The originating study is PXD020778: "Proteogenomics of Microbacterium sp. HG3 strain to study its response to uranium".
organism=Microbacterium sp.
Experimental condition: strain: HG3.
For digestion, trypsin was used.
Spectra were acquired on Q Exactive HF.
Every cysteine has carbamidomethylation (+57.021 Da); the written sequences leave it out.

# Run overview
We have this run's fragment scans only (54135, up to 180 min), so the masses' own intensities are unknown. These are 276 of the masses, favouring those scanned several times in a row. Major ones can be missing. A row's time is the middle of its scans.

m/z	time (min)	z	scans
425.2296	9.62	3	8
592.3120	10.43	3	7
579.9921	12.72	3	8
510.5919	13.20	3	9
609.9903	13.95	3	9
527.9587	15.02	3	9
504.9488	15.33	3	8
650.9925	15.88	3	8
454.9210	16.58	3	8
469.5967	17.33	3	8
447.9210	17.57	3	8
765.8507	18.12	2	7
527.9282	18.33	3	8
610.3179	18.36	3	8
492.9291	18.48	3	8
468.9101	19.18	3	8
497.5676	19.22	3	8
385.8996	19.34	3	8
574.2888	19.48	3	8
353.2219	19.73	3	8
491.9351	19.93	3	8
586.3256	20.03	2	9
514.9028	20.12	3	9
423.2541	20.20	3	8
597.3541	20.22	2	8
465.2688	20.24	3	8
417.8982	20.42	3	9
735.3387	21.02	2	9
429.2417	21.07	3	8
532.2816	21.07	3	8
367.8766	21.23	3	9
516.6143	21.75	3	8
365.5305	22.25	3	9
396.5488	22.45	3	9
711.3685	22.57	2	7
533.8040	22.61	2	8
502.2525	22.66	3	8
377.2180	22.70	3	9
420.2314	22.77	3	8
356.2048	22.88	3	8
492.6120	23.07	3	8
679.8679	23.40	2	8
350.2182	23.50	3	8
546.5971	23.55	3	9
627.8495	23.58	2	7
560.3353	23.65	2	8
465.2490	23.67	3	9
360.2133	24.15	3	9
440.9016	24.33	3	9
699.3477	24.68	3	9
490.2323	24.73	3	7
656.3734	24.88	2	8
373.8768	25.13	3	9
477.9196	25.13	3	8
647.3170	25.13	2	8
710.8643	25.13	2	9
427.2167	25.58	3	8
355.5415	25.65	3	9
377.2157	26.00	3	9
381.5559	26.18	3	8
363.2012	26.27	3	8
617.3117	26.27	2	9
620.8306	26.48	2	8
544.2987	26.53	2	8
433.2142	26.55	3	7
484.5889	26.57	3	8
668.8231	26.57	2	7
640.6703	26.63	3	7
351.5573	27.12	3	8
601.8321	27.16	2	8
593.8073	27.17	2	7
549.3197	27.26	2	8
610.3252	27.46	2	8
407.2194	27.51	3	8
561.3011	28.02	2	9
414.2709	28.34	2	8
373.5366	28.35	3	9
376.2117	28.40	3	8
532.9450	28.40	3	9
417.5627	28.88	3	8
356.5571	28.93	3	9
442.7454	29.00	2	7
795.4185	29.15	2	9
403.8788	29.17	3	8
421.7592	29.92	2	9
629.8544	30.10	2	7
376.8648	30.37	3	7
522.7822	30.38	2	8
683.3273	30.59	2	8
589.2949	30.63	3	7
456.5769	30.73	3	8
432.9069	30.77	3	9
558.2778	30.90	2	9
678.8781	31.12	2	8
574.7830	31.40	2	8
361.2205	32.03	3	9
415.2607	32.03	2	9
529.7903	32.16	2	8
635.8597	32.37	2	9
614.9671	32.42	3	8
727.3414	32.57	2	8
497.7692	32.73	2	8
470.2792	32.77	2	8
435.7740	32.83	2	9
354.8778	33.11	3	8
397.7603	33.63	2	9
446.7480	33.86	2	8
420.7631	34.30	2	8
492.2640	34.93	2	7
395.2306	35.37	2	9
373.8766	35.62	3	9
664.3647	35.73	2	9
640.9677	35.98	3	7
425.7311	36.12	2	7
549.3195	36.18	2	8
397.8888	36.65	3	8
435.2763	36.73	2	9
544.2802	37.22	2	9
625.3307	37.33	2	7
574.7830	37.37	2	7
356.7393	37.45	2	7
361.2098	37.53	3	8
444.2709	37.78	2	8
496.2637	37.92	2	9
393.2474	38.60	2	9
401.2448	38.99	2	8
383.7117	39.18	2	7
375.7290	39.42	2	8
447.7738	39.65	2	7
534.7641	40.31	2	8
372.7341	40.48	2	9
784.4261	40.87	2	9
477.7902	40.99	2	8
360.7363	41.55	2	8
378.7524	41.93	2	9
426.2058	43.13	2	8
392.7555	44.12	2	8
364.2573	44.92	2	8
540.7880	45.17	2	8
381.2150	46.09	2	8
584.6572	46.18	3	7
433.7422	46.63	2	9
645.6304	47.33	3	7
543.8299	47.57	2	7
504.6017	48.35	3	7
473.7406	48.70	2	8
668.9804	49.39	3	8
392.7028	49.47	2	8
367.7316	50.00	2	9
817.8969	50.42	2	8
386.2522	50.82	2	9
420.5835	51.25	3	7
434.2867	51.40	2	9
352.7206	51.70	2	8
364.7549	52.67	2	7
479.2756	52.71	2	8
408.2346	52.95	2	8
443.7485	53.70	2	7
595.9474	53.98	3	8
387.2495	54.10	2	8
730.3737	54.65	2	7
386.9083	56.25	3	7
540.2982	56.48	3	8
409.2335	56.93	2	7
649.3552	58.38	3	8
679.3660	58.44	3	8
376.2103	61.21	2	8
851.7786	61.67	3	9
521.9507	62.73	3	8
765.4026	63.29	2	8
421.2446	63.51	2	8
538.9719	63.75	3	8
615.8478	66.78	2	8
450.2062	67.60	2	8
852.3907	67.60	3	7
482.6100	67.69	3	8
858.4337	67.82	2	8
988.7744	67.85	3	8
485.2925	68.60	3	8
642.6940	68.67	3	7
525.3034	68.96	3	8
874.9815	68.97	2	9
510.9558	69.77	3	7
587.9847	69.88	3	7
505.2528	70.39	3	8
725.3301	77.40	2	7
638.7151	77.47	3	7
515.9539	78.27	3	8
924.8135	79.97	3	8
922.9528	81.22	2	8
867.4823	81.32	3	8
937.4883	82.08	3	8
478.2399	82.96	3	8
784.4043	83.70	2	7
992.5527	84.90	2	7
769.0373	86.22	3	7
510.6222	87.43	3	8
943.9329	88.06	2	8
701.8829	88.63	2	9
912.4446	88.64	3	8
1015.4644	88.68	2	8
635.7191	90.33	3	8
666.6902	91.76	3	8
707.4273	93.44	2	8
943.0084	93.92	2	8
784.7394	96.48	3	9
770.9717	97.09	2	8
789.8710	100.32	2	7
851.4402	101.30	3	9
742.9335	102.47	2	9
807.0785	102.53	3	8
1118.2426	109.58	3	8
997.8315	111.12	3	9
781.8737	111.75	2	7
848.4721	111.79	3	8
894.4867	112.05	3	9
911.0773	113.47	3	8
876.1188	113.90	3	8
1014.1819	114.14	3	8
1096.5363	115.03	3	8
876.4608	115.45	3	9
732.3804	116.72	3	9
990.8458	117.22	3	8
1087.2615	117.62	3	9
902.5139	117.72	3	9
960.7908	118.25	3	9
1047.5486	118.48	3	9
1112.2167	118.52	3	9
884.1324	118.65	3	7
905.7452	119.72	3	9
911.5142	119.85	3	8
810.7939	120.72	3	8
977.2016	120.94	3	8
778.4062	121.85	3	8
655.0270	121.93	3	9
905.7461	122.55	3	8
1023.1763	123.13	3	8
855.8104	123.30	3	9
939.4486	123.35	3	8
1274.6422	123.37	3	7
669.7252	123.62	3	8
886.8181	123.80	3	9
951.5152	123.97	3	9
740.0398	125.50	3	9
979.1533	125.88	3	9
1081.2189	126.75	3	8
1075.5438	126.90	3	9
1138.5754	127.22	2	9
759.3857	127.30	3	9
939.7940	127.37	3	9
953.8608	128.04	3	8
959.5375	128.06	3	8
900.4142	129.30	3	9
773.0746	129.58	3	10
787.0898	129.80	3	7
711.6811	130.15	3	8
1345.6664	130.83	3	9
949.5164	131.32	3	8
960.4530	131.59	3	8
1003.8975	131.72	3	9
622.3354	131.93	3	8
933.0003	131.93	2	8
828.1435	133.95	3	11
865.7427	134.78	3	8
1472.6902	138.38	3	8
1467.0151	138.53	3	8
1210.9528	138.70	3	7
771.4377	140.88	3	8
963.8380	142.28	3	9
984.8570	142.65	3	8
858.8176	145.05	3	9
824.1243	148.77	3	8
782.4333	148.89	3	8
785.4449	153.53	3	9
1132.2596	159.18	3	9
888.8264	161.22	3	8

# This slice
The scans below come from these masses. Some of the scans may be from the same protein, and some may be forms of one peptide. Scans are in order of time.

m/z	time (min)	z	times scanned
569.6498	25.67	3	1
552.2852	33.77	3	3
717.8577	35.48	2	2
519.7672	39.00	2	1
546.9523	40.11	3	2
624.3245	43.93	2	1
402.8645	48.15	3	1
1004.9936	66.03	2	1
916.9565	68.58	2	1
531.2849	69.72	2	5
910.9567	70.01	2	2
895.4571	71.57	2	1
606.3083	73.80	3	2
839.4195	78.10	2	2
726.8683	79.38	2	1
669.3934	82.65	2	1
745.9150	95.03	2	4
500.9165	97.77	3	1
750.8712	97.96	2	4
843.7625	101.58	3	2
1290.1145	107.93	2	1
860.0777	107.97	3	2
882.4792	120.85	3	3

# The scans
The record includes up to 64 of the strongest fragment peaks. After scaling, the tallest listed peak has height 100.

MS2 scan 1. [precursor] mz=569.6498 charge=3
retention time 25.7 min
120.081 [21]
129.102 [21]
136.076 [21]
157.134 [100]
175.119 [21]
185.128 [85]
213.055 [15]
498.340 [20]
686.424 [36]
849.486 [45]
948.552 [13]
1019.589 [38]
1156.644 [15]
First choice: LAAGTHHAVYTSPLLR, 0.99
Labelled peaks:
136.08: immonium Y
157.13: a2
175.12: y1
185.13: b2
498.34: y4
686.42: y6
849.49: y7
948.55: y8
1019.59: y9
1156.64: y10

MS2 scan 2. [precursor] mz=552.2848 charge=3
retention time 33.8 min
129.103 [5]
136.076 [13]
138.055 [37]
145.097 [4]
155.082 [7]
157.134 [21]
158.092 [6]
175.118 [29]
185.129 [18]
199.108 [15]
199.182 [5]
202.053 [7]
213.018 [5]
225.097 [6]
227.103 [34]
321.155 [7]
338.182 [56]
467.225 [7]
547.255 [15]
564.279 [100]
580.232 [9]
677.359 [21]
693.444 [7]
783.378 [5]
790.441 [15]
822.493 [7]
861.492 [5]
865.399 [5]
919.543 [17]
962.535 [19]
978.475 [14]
First choice: AM[Oxidation]HSHITALLPEYR, 0.99
Protein: N-acetyltransferase domain-containing protein (MLI01_30640, A0A4Y4BBH0, Microbacterium maritypicum)
Labelled peaks:
136.08: immonium Y
155.08: b2-CH4SO
157.13: int(AL-CO)
158.09: y1-NH3
175.12: y1
185.13: int(AL)
199.11: int(PE-CO)
225.10: int(HS)
227.10: int(PE)
321.16: y2-NH3
338.18: y2
467.23: y3
547.26: y4-NH3
564.28: y4
580.23: b5
677.36: y5
790.44: y6
861.49: y7
865.40: b8
962.54: y8
978.48: b9

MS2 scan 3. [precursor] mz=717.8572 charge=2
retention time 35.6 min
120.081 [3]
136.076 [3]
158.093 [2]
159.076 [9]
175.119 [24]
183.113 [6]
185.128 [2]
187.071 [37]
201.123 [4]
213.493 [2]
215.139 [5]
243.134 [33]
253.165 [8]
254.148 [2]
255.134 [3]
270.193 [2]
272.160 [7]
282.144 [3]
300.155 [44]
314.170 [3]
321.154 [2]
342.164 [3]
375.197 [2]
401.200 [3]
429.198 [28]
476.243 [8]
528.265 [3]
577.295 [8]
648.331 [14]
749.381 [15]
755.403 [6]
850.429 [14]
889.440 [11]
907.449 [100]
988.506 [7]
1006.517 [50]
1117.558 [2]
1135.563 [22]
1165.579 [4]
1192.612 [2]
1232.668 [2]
First choice: DALEVGTTATTAER, 0.99
Protein: Peptide ABC transporter permease (MLI01_15150, A0A4Y4B875, Microbacterium maritypicum)
Labelled peaks:
158.09: y1-NH3
159.08: a2
175.12: y1
185.13: int(AL)
187.07: b2
215.14: int(LE-CO)
243.13: int(LE)
272.16: a3
282.14: b3-H2O
300.16: b3
314.17: int(ALE)
375.20: y3
429.20: b4
476.24: y4
528.27: b5
577.30: y5
648.33: y6
749.38: y7
850.43: y8
889.44: y9-H2O
907.45: y9
988.51: y10-H2O
1006.52: y10
1117.56: y11-H2O
1135.56: y11

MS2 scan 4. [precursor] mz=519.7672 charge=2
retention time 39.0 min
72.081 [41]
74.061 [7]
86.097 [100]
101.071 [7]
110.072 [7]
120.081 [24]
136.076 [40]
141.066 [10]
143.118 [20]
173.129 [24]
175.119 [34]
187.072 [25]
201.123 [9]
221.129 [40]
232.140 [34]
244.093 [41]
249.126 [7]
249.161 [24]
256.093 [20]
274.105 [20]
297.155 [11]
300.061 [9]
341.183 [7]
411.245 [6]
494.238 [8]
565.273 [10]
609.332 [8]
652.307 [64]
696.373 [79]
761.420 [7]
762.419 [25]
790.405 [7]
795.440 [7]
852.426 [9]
First choice: GDAVSSYLAR, 0.90
Protein: Peptide ABC transporter permease (MLI01_15150, A0A4Y4B875, Microbacterium maritypicum)
Labelled peaks:
72.08: immonium V
86.10: immonium L/I
136.08: immonium Y
175.12: y1
187.07: int(DA)
244.09: b3
609.33: y5
696.37: y6
795.44: y7

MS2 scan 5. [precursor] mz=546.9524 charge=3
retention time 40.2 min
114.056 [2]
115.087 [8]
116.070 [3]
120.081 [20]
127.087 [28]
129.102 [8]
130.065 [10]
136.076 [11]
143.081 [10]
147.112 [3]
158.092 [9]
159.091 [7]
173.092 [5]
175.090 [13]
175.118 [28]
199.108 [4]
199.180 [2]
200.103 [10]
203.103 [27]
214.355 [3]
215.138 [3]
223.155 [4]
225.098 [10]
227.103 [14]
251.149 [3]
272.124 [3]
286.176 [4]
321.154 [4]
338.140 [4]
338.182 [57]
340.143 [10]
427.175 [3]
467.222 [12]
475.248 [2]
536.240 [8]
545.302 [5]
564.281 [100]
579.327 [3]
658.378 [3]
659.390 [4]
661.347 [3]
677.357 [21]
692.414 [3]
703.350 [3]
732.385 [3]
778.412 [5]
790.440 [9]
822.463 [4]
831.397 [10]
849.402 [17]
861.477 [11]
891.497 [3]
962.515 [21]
Compared with scan 2, this peptide measures about 16.00 Da lighter. Recurring here: that scan's y1, y2, y3, y4, y5, y6, y7 and y8. Moved by the same mass: that scan's b8 to 849.40.
First choice: AMHSHITALLPEYR, 0.99
Protein: N-acetyltransferase domain-containing protein (MLI01_30640, A0A4Y4BBH0, Microbacterium maritypicum)
Labelled peaks:
136.08: immonium Y
158.09: y1-NH3
173.09: int(TA)
175.09: a2
175.12: y1
199.11: int(PE-CO)
215.14: int(IT)
223.16: int(HI-CO)
225.10: int(HS)
227.10: int(PE)
251.15: int(HI)
286.18: int(ITA)
321.15: y2-NH3
338.18: y2
340.14: b3
427.18: b4
467.22: y3
564.28: y4
677.36: y5
790.44: y6
831.40: b8-H2O
849.40: b8
861.48: y7
962.52: y8

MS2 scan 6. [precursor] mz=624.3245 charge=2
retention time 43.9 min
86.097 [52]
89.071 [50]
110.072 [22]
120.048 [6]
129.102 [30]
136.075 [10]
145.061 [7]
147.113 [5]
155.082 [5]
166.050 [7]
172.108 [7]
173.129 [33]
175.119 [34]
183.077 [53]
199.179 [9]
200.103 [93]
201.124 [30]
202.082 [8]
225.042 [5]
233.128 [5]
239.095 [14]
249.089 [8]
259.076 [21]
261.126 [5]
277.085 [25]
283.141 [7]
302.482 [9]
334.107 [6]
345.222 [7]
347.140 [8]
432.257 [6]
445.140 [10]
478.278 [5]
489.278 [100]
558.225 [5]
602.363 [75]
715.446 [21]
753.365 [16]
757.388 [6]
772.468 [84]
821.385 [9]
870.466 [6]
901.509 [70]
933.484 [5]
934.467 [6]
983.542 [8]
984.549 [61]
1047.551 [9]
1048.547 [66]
First choice: AQM[Oxidation]EGLLGSGLR, 0.99
Protein: N-acetyltransferase domain-containing protein (MLI01_30640, A0A4Y4BBH0, Microbacterium maritypicum)
Labelled peaks:
86.10: immonium L/I
145.06: int(GS)
172.11: a2
175.12: y1
183.08: b2-NH3
200.10: b2
202.08: int(GSG)
249.09: int(M[Oxidation]E-CO)
259.08: int(M[Oxidation]E-H2O)
277.09: int(M[Oxidation]E)
283.14: b3-CH4SO
334.11: int(M[Oxidation]EG)
345.22: y3
347.14: b3
432.26: y4
489.28: y5
602.36: y6
715.45: y7
772.47: y8
901.51: y9
984.55: y10-CH4SO
1048.55: y10

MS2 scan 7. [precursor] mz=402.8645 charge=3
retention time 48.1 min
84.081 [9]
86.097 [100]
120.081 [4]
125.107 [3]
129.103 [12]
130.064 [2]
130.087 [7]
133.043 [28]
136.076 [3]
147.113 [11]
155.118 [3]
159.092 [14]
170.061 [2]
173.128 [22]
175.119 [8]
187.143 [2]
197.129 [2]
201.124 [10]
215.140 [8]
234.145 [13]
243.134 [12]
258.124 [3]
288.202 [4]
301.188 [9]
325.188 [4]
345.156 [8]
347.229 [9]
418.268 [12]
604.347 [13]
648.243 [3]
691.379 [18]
First choice: no reliable match

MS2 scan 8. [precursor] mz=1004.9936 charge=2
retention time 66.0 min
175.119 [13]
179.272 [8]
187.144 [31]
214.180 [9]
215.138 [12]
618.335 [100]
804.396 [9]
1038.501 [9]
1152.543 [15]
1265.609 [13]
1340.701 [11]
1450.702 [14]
First choice: TLESQGQLNSFADPAFQR, 0.90
Labelled peaks:
175.12: y1
187.14: a2
215.14: b2
618.34: y5
804.40: y7
1038.50: y9
1152.54: y10
1265.61: y11
1450.70: y13

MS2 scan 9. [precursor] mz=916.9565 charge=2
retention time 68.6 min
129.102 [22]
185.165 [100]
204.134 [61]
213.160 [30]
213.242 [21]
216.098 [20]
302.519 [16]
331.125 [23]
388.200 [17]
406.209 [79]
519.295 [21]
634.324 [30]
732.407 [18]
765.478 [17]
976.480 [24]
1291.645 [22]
First choice: VITNDGGSIENVDIW[Oxidation]GK, 0.40
Labelled peaks:
129.10: y1-H2O
185.17: a2
204.13: y2
213.16: b2
216.10: int(TN)
331.13: int(TND)
388.20: y3-H2O
406.21: y3
519.30: y4
634.32: y5
976.48: y8

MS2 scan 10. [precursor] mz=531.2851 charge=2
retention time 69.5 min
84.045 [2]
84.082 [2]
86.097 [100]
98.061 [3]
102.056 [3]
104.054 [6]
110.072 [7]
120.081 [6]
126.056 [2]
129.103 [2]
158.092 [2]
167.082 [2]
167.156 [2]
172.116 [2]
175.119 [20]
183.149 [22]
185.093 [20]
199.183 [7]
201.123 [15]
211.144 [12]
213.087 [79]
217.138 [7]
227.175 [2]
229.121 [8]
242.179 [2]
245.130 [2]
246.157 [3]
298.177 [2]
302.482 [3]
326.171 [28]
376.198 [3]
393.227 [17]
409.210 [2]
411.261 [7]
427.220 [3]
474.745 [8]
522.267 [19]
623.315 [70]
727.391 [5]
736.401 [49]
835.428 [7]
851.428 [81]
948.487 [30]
First choice: LPDITEFAR, 0.99
Protein: Succinate dehydrogenase flavoprotein subunit (sdhA, A0A4Y4B7Z2, Microbacterium maritypicum)
Labelled peaks:
84.05: immonium E-H2O
86.10: immonium L/I
102.06: immonium E
120.08: immonium F
158.09: y1-NH3
175.12: y1
183.15: a2
185.09: int(PD-CO)
201.12: int(DI-CO)
211.14: b2
213.09: int(PD)
229.12: int(DI)
246.16: y2
298.18: a3
326.17: b3
376.20: y3-NH3
393.23: y3
427.22: int(PDIT)
474.75: y8 2+
522.27: y4
623.32: y5
736.40: y6
851.43: y7
948.49: y8

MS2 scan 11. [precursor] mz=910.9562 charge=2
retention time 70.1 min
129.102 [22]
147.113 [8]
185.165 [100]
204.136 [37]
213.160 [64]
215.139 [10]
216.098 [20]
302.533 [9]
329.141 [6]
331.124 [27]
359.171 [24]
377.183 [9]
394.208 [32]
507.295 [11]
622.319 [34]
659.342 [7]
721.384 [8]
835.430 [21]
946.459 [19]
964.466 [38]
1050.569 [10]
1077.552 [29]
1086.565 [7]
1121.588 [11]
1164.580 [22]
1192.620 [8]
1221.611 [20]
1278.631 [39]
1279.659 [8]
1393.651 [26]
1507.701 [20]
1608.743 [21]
First choice: VITNDGGSIENVDIW[Trp->Kynurenin]GK, 0.90
Labelled peaks:
129.10: y1-H2O
147.11: y1
185.17: a2
204.14: y2
213.16: b2
215.14: int(IT)
216.10: int(TN)
331.12: int(TND)
377.18: y3-NH3
394.21: y3
507.30: y4
622.32: y5
721.38: y6
835.43: y7
946.46: y8-H2O
964.47: y8
1077.55: y9
1164.58: y10
1221.61: y11
1278.63: y12
1393.65: y13
1507.70: y14
1608.74: y15

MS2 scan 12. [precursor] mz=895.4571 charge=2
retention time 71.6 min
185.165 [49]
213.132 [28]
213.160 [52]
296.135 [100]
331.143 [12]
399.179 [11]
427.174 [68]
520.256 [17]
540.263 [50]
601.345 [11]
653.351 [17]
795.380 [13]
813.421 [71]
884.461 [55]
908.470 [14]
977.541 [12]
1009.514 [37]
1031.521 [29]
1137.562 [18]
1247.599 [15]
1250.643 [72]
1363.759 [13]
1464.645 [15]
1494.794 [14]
First choice: TGHMILQTLFQNCVK, 0.99
Protein: Succinate dehydrogenase flavoprotein subunit (sdhA, A0A4Y4B7Z2, Microbacterium maritypicum)
Labelled peaks:
296.14: b3
399.18: a4
427.17: b4
520.26: y4
540.26: b5
653.35: b6
795.38: y6
908.47: y7
977.54: b9-H2O
1009.51: y8
1137.56: y9
1250.64: y10
1363.76: y11
1494.79: y12
Probable second peptide in the scan: IVIGCDTFAPDINGAAR (2+, m/z 895.45): b2 213.16, y6 601.35, y8 813.42, y9 884.46, y12 1247.60

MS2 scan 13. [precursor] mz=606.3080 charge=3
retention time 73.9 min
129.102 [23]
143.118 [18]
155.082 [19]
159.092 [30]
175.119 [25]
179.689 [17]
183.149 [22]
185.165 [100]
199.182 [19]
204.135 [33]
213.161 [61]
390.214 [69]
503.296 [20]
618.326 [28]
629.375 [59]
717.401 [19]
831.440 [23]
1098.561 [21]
Relative to scan 11, this peptide measures about 4.00 Da lighter. Recurring here: that scan's b2 and y2. Moved by the same mass: scan 11's y3 to 390.21, y4 to 503.30, y5 to 618.33, y6 to 717.40, y7 to 831.44.
First choice: VITNDGGSIENVDIWGK, 0.90
Labelled peaks:
129.10: y1-H2O
159.09: immonium W
185.17: a2
204.14: y2
213.16: b2
390.21: y3
503.30: y4
618.33: y5
717.40: y6
831.44: y7

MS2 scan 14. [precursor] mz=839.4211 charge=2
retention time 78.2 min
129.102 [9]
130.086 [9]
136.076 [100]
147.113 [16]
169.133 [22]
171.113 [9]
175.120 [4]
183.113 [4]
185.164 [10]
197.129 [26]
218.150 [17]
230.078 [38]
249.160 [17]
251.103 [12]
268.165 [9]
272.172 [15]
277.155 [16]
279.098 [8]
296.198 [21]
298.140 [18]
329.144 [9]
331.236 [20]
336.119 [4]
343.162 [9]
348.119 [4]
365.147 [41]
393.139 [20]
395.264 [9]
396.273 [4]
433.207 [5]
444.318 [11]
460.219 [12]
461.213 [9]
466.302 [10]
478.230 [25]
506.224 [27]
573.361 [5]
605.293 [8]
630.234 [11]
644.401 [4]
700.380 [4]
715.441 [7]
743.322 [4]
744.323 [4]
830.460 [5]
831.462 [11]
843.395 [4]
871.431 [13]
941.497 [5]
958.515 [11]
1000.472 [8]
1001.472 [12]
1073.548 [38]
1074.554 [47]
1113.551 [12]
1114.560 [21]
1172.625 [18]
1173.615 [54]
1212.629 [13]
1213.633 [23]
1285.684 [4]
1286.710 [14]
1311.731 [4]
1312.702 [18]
First choice: GGDYLVDQDAAEILAK, 0.99
Protein: Succinate dehydrogenase flavoprotein subunit (sdhA, A0A4Y4B7Z2, Microbacterium maritypicum)
Labelled peaks:
129.10: y1-H2O
130.09: y1-NH3
136.08: immonium Y
147.11: y1
218.15: y2
230.08: b3
331.24: y3
336.12: int(GDY)
343.16: int(VDQ)
365.15: a4
393.14: b4
444.32: y4
478.23: a5
506.22: b5
573.36: y5
605.29: b6
644.40: y6
715.44: y7
830.46: y8
941.50: y9-NH3
958.52: y9
1073.55: y10
1074.55: y10 13C
1172.63: y11
1285.68: y12

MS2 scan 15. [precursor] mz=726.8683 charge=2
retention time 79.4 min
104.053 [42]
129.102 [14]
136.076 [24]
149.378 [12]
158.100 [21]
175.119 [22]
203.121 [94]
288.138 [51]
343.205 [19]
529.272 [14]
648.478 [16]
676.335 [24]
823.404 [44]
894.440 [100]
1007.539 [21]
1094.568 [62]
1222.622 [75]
First choice: MVGASIAFFGEPAR, 0.99
Protein: N-acetyltransferase domain-containing protein (MLI01_30640, A0A4Y4BBH0, Microbacterium maritypicum)
Labelled peaks:
104.05: immonium M
175.12: y1
203.12: a2
288.14: b3
343.21: y3
529.27: y5
676.34: y6
823.40: y7
894.44: y8
1007.54: y9
1094.57: y10
1222.62: y12

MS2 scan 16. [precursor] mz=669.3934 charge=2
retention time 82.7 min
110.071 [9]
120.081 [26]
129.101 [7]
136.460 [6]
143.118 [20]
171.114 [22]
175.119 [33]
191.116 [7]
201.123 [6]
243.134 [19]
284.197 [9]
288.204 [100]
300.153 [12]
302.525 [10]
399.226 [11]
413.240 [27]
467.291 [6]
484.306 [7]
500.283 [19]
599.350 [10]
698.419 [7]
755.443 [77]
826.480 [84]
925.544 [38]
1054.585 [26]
First choice: LGLEVAGVVPDIR, 0.99
Labelled peaks:
143.12: a2
171.11: b2
175.12: y1
243.13: int(LE)
284.20: b3
288.20: y2
300.15: int(GLE)
399.23: int(GLEV)
413.24: b4
500.28: y4
599.35: y5
698.42: y6
755.44: y7
826.48: y8
925.54: y9
1054.59: y10

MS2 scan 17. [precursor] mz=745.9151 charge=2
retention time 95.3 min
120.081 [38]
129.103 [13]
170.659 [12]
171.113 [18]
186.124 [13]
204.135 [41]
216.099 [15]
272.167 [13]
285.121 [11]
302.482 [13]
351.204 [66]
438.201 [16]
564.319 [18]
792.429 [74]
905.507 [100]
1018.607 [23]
First choice: LGTNSLLDINVFGK, 0.99
Protein: Succinate dehydrogenase flavoprotein subunit (sdhA, A0A4Y4B7Z2, Microbacterium maritypicum)
Labelled peaks:
120.08: immonium F
129.10: y1-H2O
171.11: b2
186.12: y2-H2O
204.14: y2
216.10: int(TN)
351.20: y3
564.32: y5
792.43: y7
905.51: y8
1018.61: y9

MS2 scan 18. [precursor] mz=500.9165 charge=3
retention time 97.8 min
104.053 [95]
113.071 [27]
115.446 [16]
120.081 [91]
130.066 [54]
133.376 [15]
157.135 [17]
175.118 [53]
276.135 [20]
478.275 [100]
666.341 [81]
First choice: FQSLVEMGMGFVR, 0.90
Labelled peaks:
104.05: immonium M
120.08: immonium F
175.12: y1
276.14: b2
478.28: y4
666.34: y6

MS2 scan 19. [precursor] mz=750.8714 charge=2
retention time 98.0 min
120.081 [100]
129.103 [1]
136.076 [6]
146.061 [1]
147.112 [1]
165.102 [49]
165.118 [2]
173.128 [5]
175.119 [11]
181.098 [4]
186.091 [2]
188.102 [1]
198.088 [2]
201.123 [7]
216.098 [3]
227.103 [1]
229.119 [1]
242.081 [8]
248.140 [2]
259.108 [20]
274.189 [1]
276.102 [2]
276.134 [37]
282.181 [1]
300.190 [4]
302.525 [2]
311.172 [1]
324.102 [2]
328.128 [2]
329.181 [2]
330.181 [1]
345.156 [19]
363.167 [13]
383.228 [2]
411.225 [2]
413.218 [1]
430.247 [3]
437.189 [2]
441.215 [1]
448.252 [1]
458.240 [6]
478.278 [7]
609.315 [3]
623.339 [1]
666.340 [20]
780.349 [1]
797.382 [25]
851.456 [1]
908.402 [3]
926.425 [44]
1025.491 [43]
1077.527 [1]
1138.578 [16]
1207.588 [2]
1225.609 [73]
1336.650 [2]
The same neutral mass as scan 18, in a different charge state and at about the same time. Shared peaks include that scan's b2, y1, y4 and y6.
First choice: FQSLVEMGMGFVR, 0.99
Labelled peaks:
120.08: immonium F
173.13: int(SL-CO)
175.12: y1
188.10: int(QS-CO)
198.09: int(QS-H2O)
201.12: int(SL)
216.10: int(QS)
229.12: int(VE)
248.14: a2
259.11: b2-NH3
274.19: y2
276.13: b2
282.18: int(SLV-H2O)
300.19: int(SLV)
311.17: int(QSL-H2O)
329.18: int(QSL)
345.16: b3-H2O
363.17: b3
458.24: b4-H2O
478.28: y4
609.32: y5
666.34: y6
780.35: y7-NH3
797.38: y7
926.43: y8
1025.49: y9
1138.58: y10
1207.59: y11-H2O
1225.61: y11
1336.65: y12-NH3

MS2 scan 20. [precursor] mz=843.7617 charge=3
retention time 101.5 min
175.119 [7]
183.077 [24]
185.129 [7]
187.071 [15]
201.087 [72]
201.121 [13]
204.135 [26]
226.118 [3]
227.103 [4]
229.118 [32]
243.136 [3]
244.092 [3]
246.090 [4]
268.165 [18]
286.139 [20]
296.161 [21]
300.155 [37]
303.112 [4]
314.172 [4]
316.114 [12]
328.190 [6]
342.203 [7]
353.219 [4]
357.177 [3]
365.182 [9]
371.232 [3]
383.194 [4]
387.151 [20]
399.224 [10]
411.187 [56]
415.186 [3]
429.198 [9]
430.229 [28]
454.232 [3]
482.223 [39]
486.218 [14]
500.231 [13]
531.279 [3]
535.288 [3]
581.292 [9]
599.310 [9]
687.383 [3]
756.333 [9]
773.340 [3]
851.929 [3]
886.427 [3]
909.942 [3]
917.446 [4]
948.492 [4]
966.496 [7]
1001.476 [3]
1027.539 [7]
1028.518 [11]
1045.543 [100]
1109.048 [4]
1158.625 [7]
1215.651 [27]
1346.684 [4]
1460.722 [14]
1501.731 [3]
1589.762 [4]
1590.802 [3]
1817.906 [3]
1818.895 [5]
First choice: EAIDAVIDLENMGLPFNRTPEGK, 0.99
Protein: Succinate dehydrogenase flavoprotein subunit (sdhA, A0A4Y4B7Z2, Microbacterium maritypicum)
Labelled peaks:
183.08: b2-H2O
185.13: int(AI)
187.07: int(DA)
201.09: b2
204.14: y2
227.10: int(PE)
229.12: int(ID)
243.14: int(LE)
244.09: int(EN)
246.09: int(NM)
268.17: int(GLP)
286.14: int(DAV)
296.16: b3-H2O
300.16: int(AID)
303.11: int(NMG)
314.17: b3
342.20: int(IDL)
357.18: int(LEN)
399.22: int(IDAV)
411.19: b4-H2O
429.20: b4
430.23: y4
482.22: b5-H2O
500.23: b5
531.28: y5
581.29: b6-H2O
599.31: b6
687.38: y6
851.93: y15 2+
948.49: y8
1027.54: y9-H2O
1028.52: y9-NH3
1045.54: y9
1158.63: y10
1215.65: y11
1346.68: y12
1460.72: y13
1589.76: y14
1817.91: y16
1818.90: y16 13C

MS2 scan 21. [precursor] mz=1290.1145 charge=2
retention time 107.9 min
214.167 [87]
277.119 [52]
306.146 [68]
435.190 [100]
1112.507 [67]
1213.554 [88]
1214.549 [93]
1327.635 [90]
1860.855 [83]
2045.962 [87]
First choice: SAFEVGEGYEALLTADYSQIEMR, 0.55
Labelled peaks:
277.12: int(FE)
306.15: b3
435.19: b4
1112.51: y9
1213.55: y10
1214.55: y10 13C
2045.96: y18

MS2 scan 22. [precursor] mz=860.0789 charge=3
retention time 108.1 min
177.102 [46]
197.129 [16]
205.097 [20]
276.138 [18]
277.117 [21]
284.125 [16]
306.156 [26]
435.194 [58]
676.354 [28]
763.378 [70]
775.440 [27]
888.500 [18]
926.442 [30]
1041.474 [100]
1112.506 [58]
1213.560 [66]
First choice: SAFEVGQGYEALLTADYSQIEMR, 0.80; alternatively SAFQVGEGYEALLTADYSQIEMR, 0.10
The evidence is split between these peptides.
Labelled peaks (first sequence):
306.16: y2
435.19: b4
676.35: y5
763.38: y6
926.44: y7
1041.47: y8
1112.51: y9
1213.56: y10

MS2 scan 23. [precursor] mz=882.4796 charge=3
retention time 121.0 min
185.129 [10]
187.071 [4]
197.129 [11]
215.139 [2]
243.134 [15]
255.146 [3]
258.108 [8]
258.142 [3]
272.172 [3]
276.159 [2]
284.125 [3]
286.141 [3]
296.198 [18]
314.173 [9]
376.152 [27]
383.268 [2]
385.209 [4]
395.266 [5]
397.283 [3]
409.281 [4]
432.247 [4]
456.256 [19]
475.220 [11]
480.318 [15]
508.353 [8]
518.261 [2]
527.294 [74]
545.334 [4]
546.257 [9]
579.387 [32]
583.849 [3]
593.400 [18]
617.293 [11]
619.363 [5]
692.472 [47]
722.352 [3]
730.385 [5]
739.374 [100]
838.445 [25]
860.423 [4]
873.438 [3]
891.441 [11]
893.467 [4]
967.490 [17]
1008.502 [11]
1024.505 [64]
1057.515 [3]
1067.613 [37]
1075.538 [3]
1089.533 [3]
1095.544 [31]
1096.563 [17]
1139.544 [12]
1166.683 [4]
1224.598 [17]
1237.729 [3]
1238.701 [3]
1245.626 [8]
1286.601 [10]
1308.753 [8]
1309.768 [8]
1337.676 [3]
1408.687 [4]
First choice: VPVVLAIPYDVAALEAGEVPDAPSPR, 0.99
Labelled peaks:
185.13: int(LA)
187.07: int(GE)
197.13: b2
215.14: int(LE-CO)
243.13: int(LE)
255.15: y2-NH3
258.11: int(EAG)
272.17: y2
284.13: int(PDA)
286.14: int(DVA)
296.20: b3
314.17: int(ALE)
376.15: int(PYD)
383.27: int(VVLA)
385.21: int(AALE)
395.27: b4
397.28: int(VLAI)
409.28: int(PVVL)
456.26: y4
475.22: int(PYDV)
480.32: int(PVVLA)
508.35: b5
527.29: y5
546.26: int(PYDVA)
579.39: b6
593.40: int(PVVLAI)
617.29: int(PYDVAA)
692.47: b7
722.35: y7-NH3
739.37: y7
838.45: y8
967.49: y9
1024.51: y10
1067.61: b10
1095.54: y11
1166.68: b11
1224.60: y12
1237.73: b12
1308.75: b13
1309.77: b13 13C
1337.68: y13

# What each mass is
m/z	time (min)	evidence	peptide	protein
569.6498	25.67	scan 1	LAAGTHHAVYTSPLLR	-
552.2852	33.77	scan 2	AM[Oxidation]HSHITALLPEYR	N-acetyltransferase domain-containing protein (A0A4Y4BBH0)
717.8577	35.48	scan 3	DALEVGTTATTAER	Peptide ABC transporter permease (A0A4Y4B875)
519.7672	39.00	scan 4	GDAVSSYLAR	Peptide ABC transporter permease (A0A4Y4B875)
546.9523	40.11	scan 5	AMHSHITALLPEYR	N-acetyltransferase domain-containing protein (A0A4Y4BBH0)
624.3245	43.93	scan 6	AQM[Oxidation]EGLLGSGLR	N-acetyltransferase domain-containing protein (A0A4Y4BBH0)
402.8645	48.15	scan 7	no label	-
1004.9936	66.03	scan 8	TLESQGQLNSFADPAFQR	-
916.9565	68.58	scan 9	VITNDGGSIENVDIW[Oxidation]GK (only a guess)	-
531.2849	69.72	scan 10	LPDITEFAR	sdhA
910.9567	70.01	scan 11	VITNDGGSIENVDIW[Trp->Kynurenin]GK	-
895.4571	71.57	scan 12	TGHMILQTLFQNCVK	sdhA
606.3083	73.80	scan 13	VITNDGGSIENVDIWGK	-
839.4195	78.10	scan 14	GGDYLVDQDAAEILAK	sdhA
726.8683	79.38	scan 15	MVGASIAFFGEPAR	N-acetyltransferase domain-containing protein (A0A4Y4BBH0)
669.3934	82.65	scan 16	LGLEVAGVVPDIR	-
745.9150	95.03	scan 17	LGTNSLLDINVFGK	sdhA
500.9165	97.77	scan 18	FQSLVEMGMGFVR	-
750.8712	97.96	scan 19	FQSLVEMGMGFVR	-
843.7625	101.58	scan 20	EAIDAVIDLENMGLPFNRTPEGK	sdhA
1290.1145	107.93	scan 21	SAFEVGEGYEALLTADYSQIEMR (uncertain)	-
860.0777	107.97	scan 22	SAFEVGQGYEALLTADYSQIEMR (uncertain)	-
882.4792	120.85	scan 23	VPVVLAIPYDVAALEAGEVPDAPSPR	-

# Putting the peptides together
- Scans 2, 5, 6 and 15: 3 peptides of N-acetyltransferase domain-containing protein (MLI01_30640, A0A4Y4BBH0, Microbacterium maritypicum). These scans cover residues 76-89, 91-104 and 222-233 of its 247 residues.
- Scans 3 and 4: 2 peptides of Peptide ABC transporter permease (MLI01_15150, A0A4Y4B875, Microbacterium maritypicum). These scans cover residues 17-30 and 67-76 of its 362 residues.
- Scans 10, 12, 14, 17 and 20: 5 peptides of Succinate dehydrogenase flavoprotein subunit (sdhA, A0A4Y4B7Z2, Microbacterium maritypicum). These scans cover residues 85-123, 151-165, 340-348 and 409-422 of its 608 residues.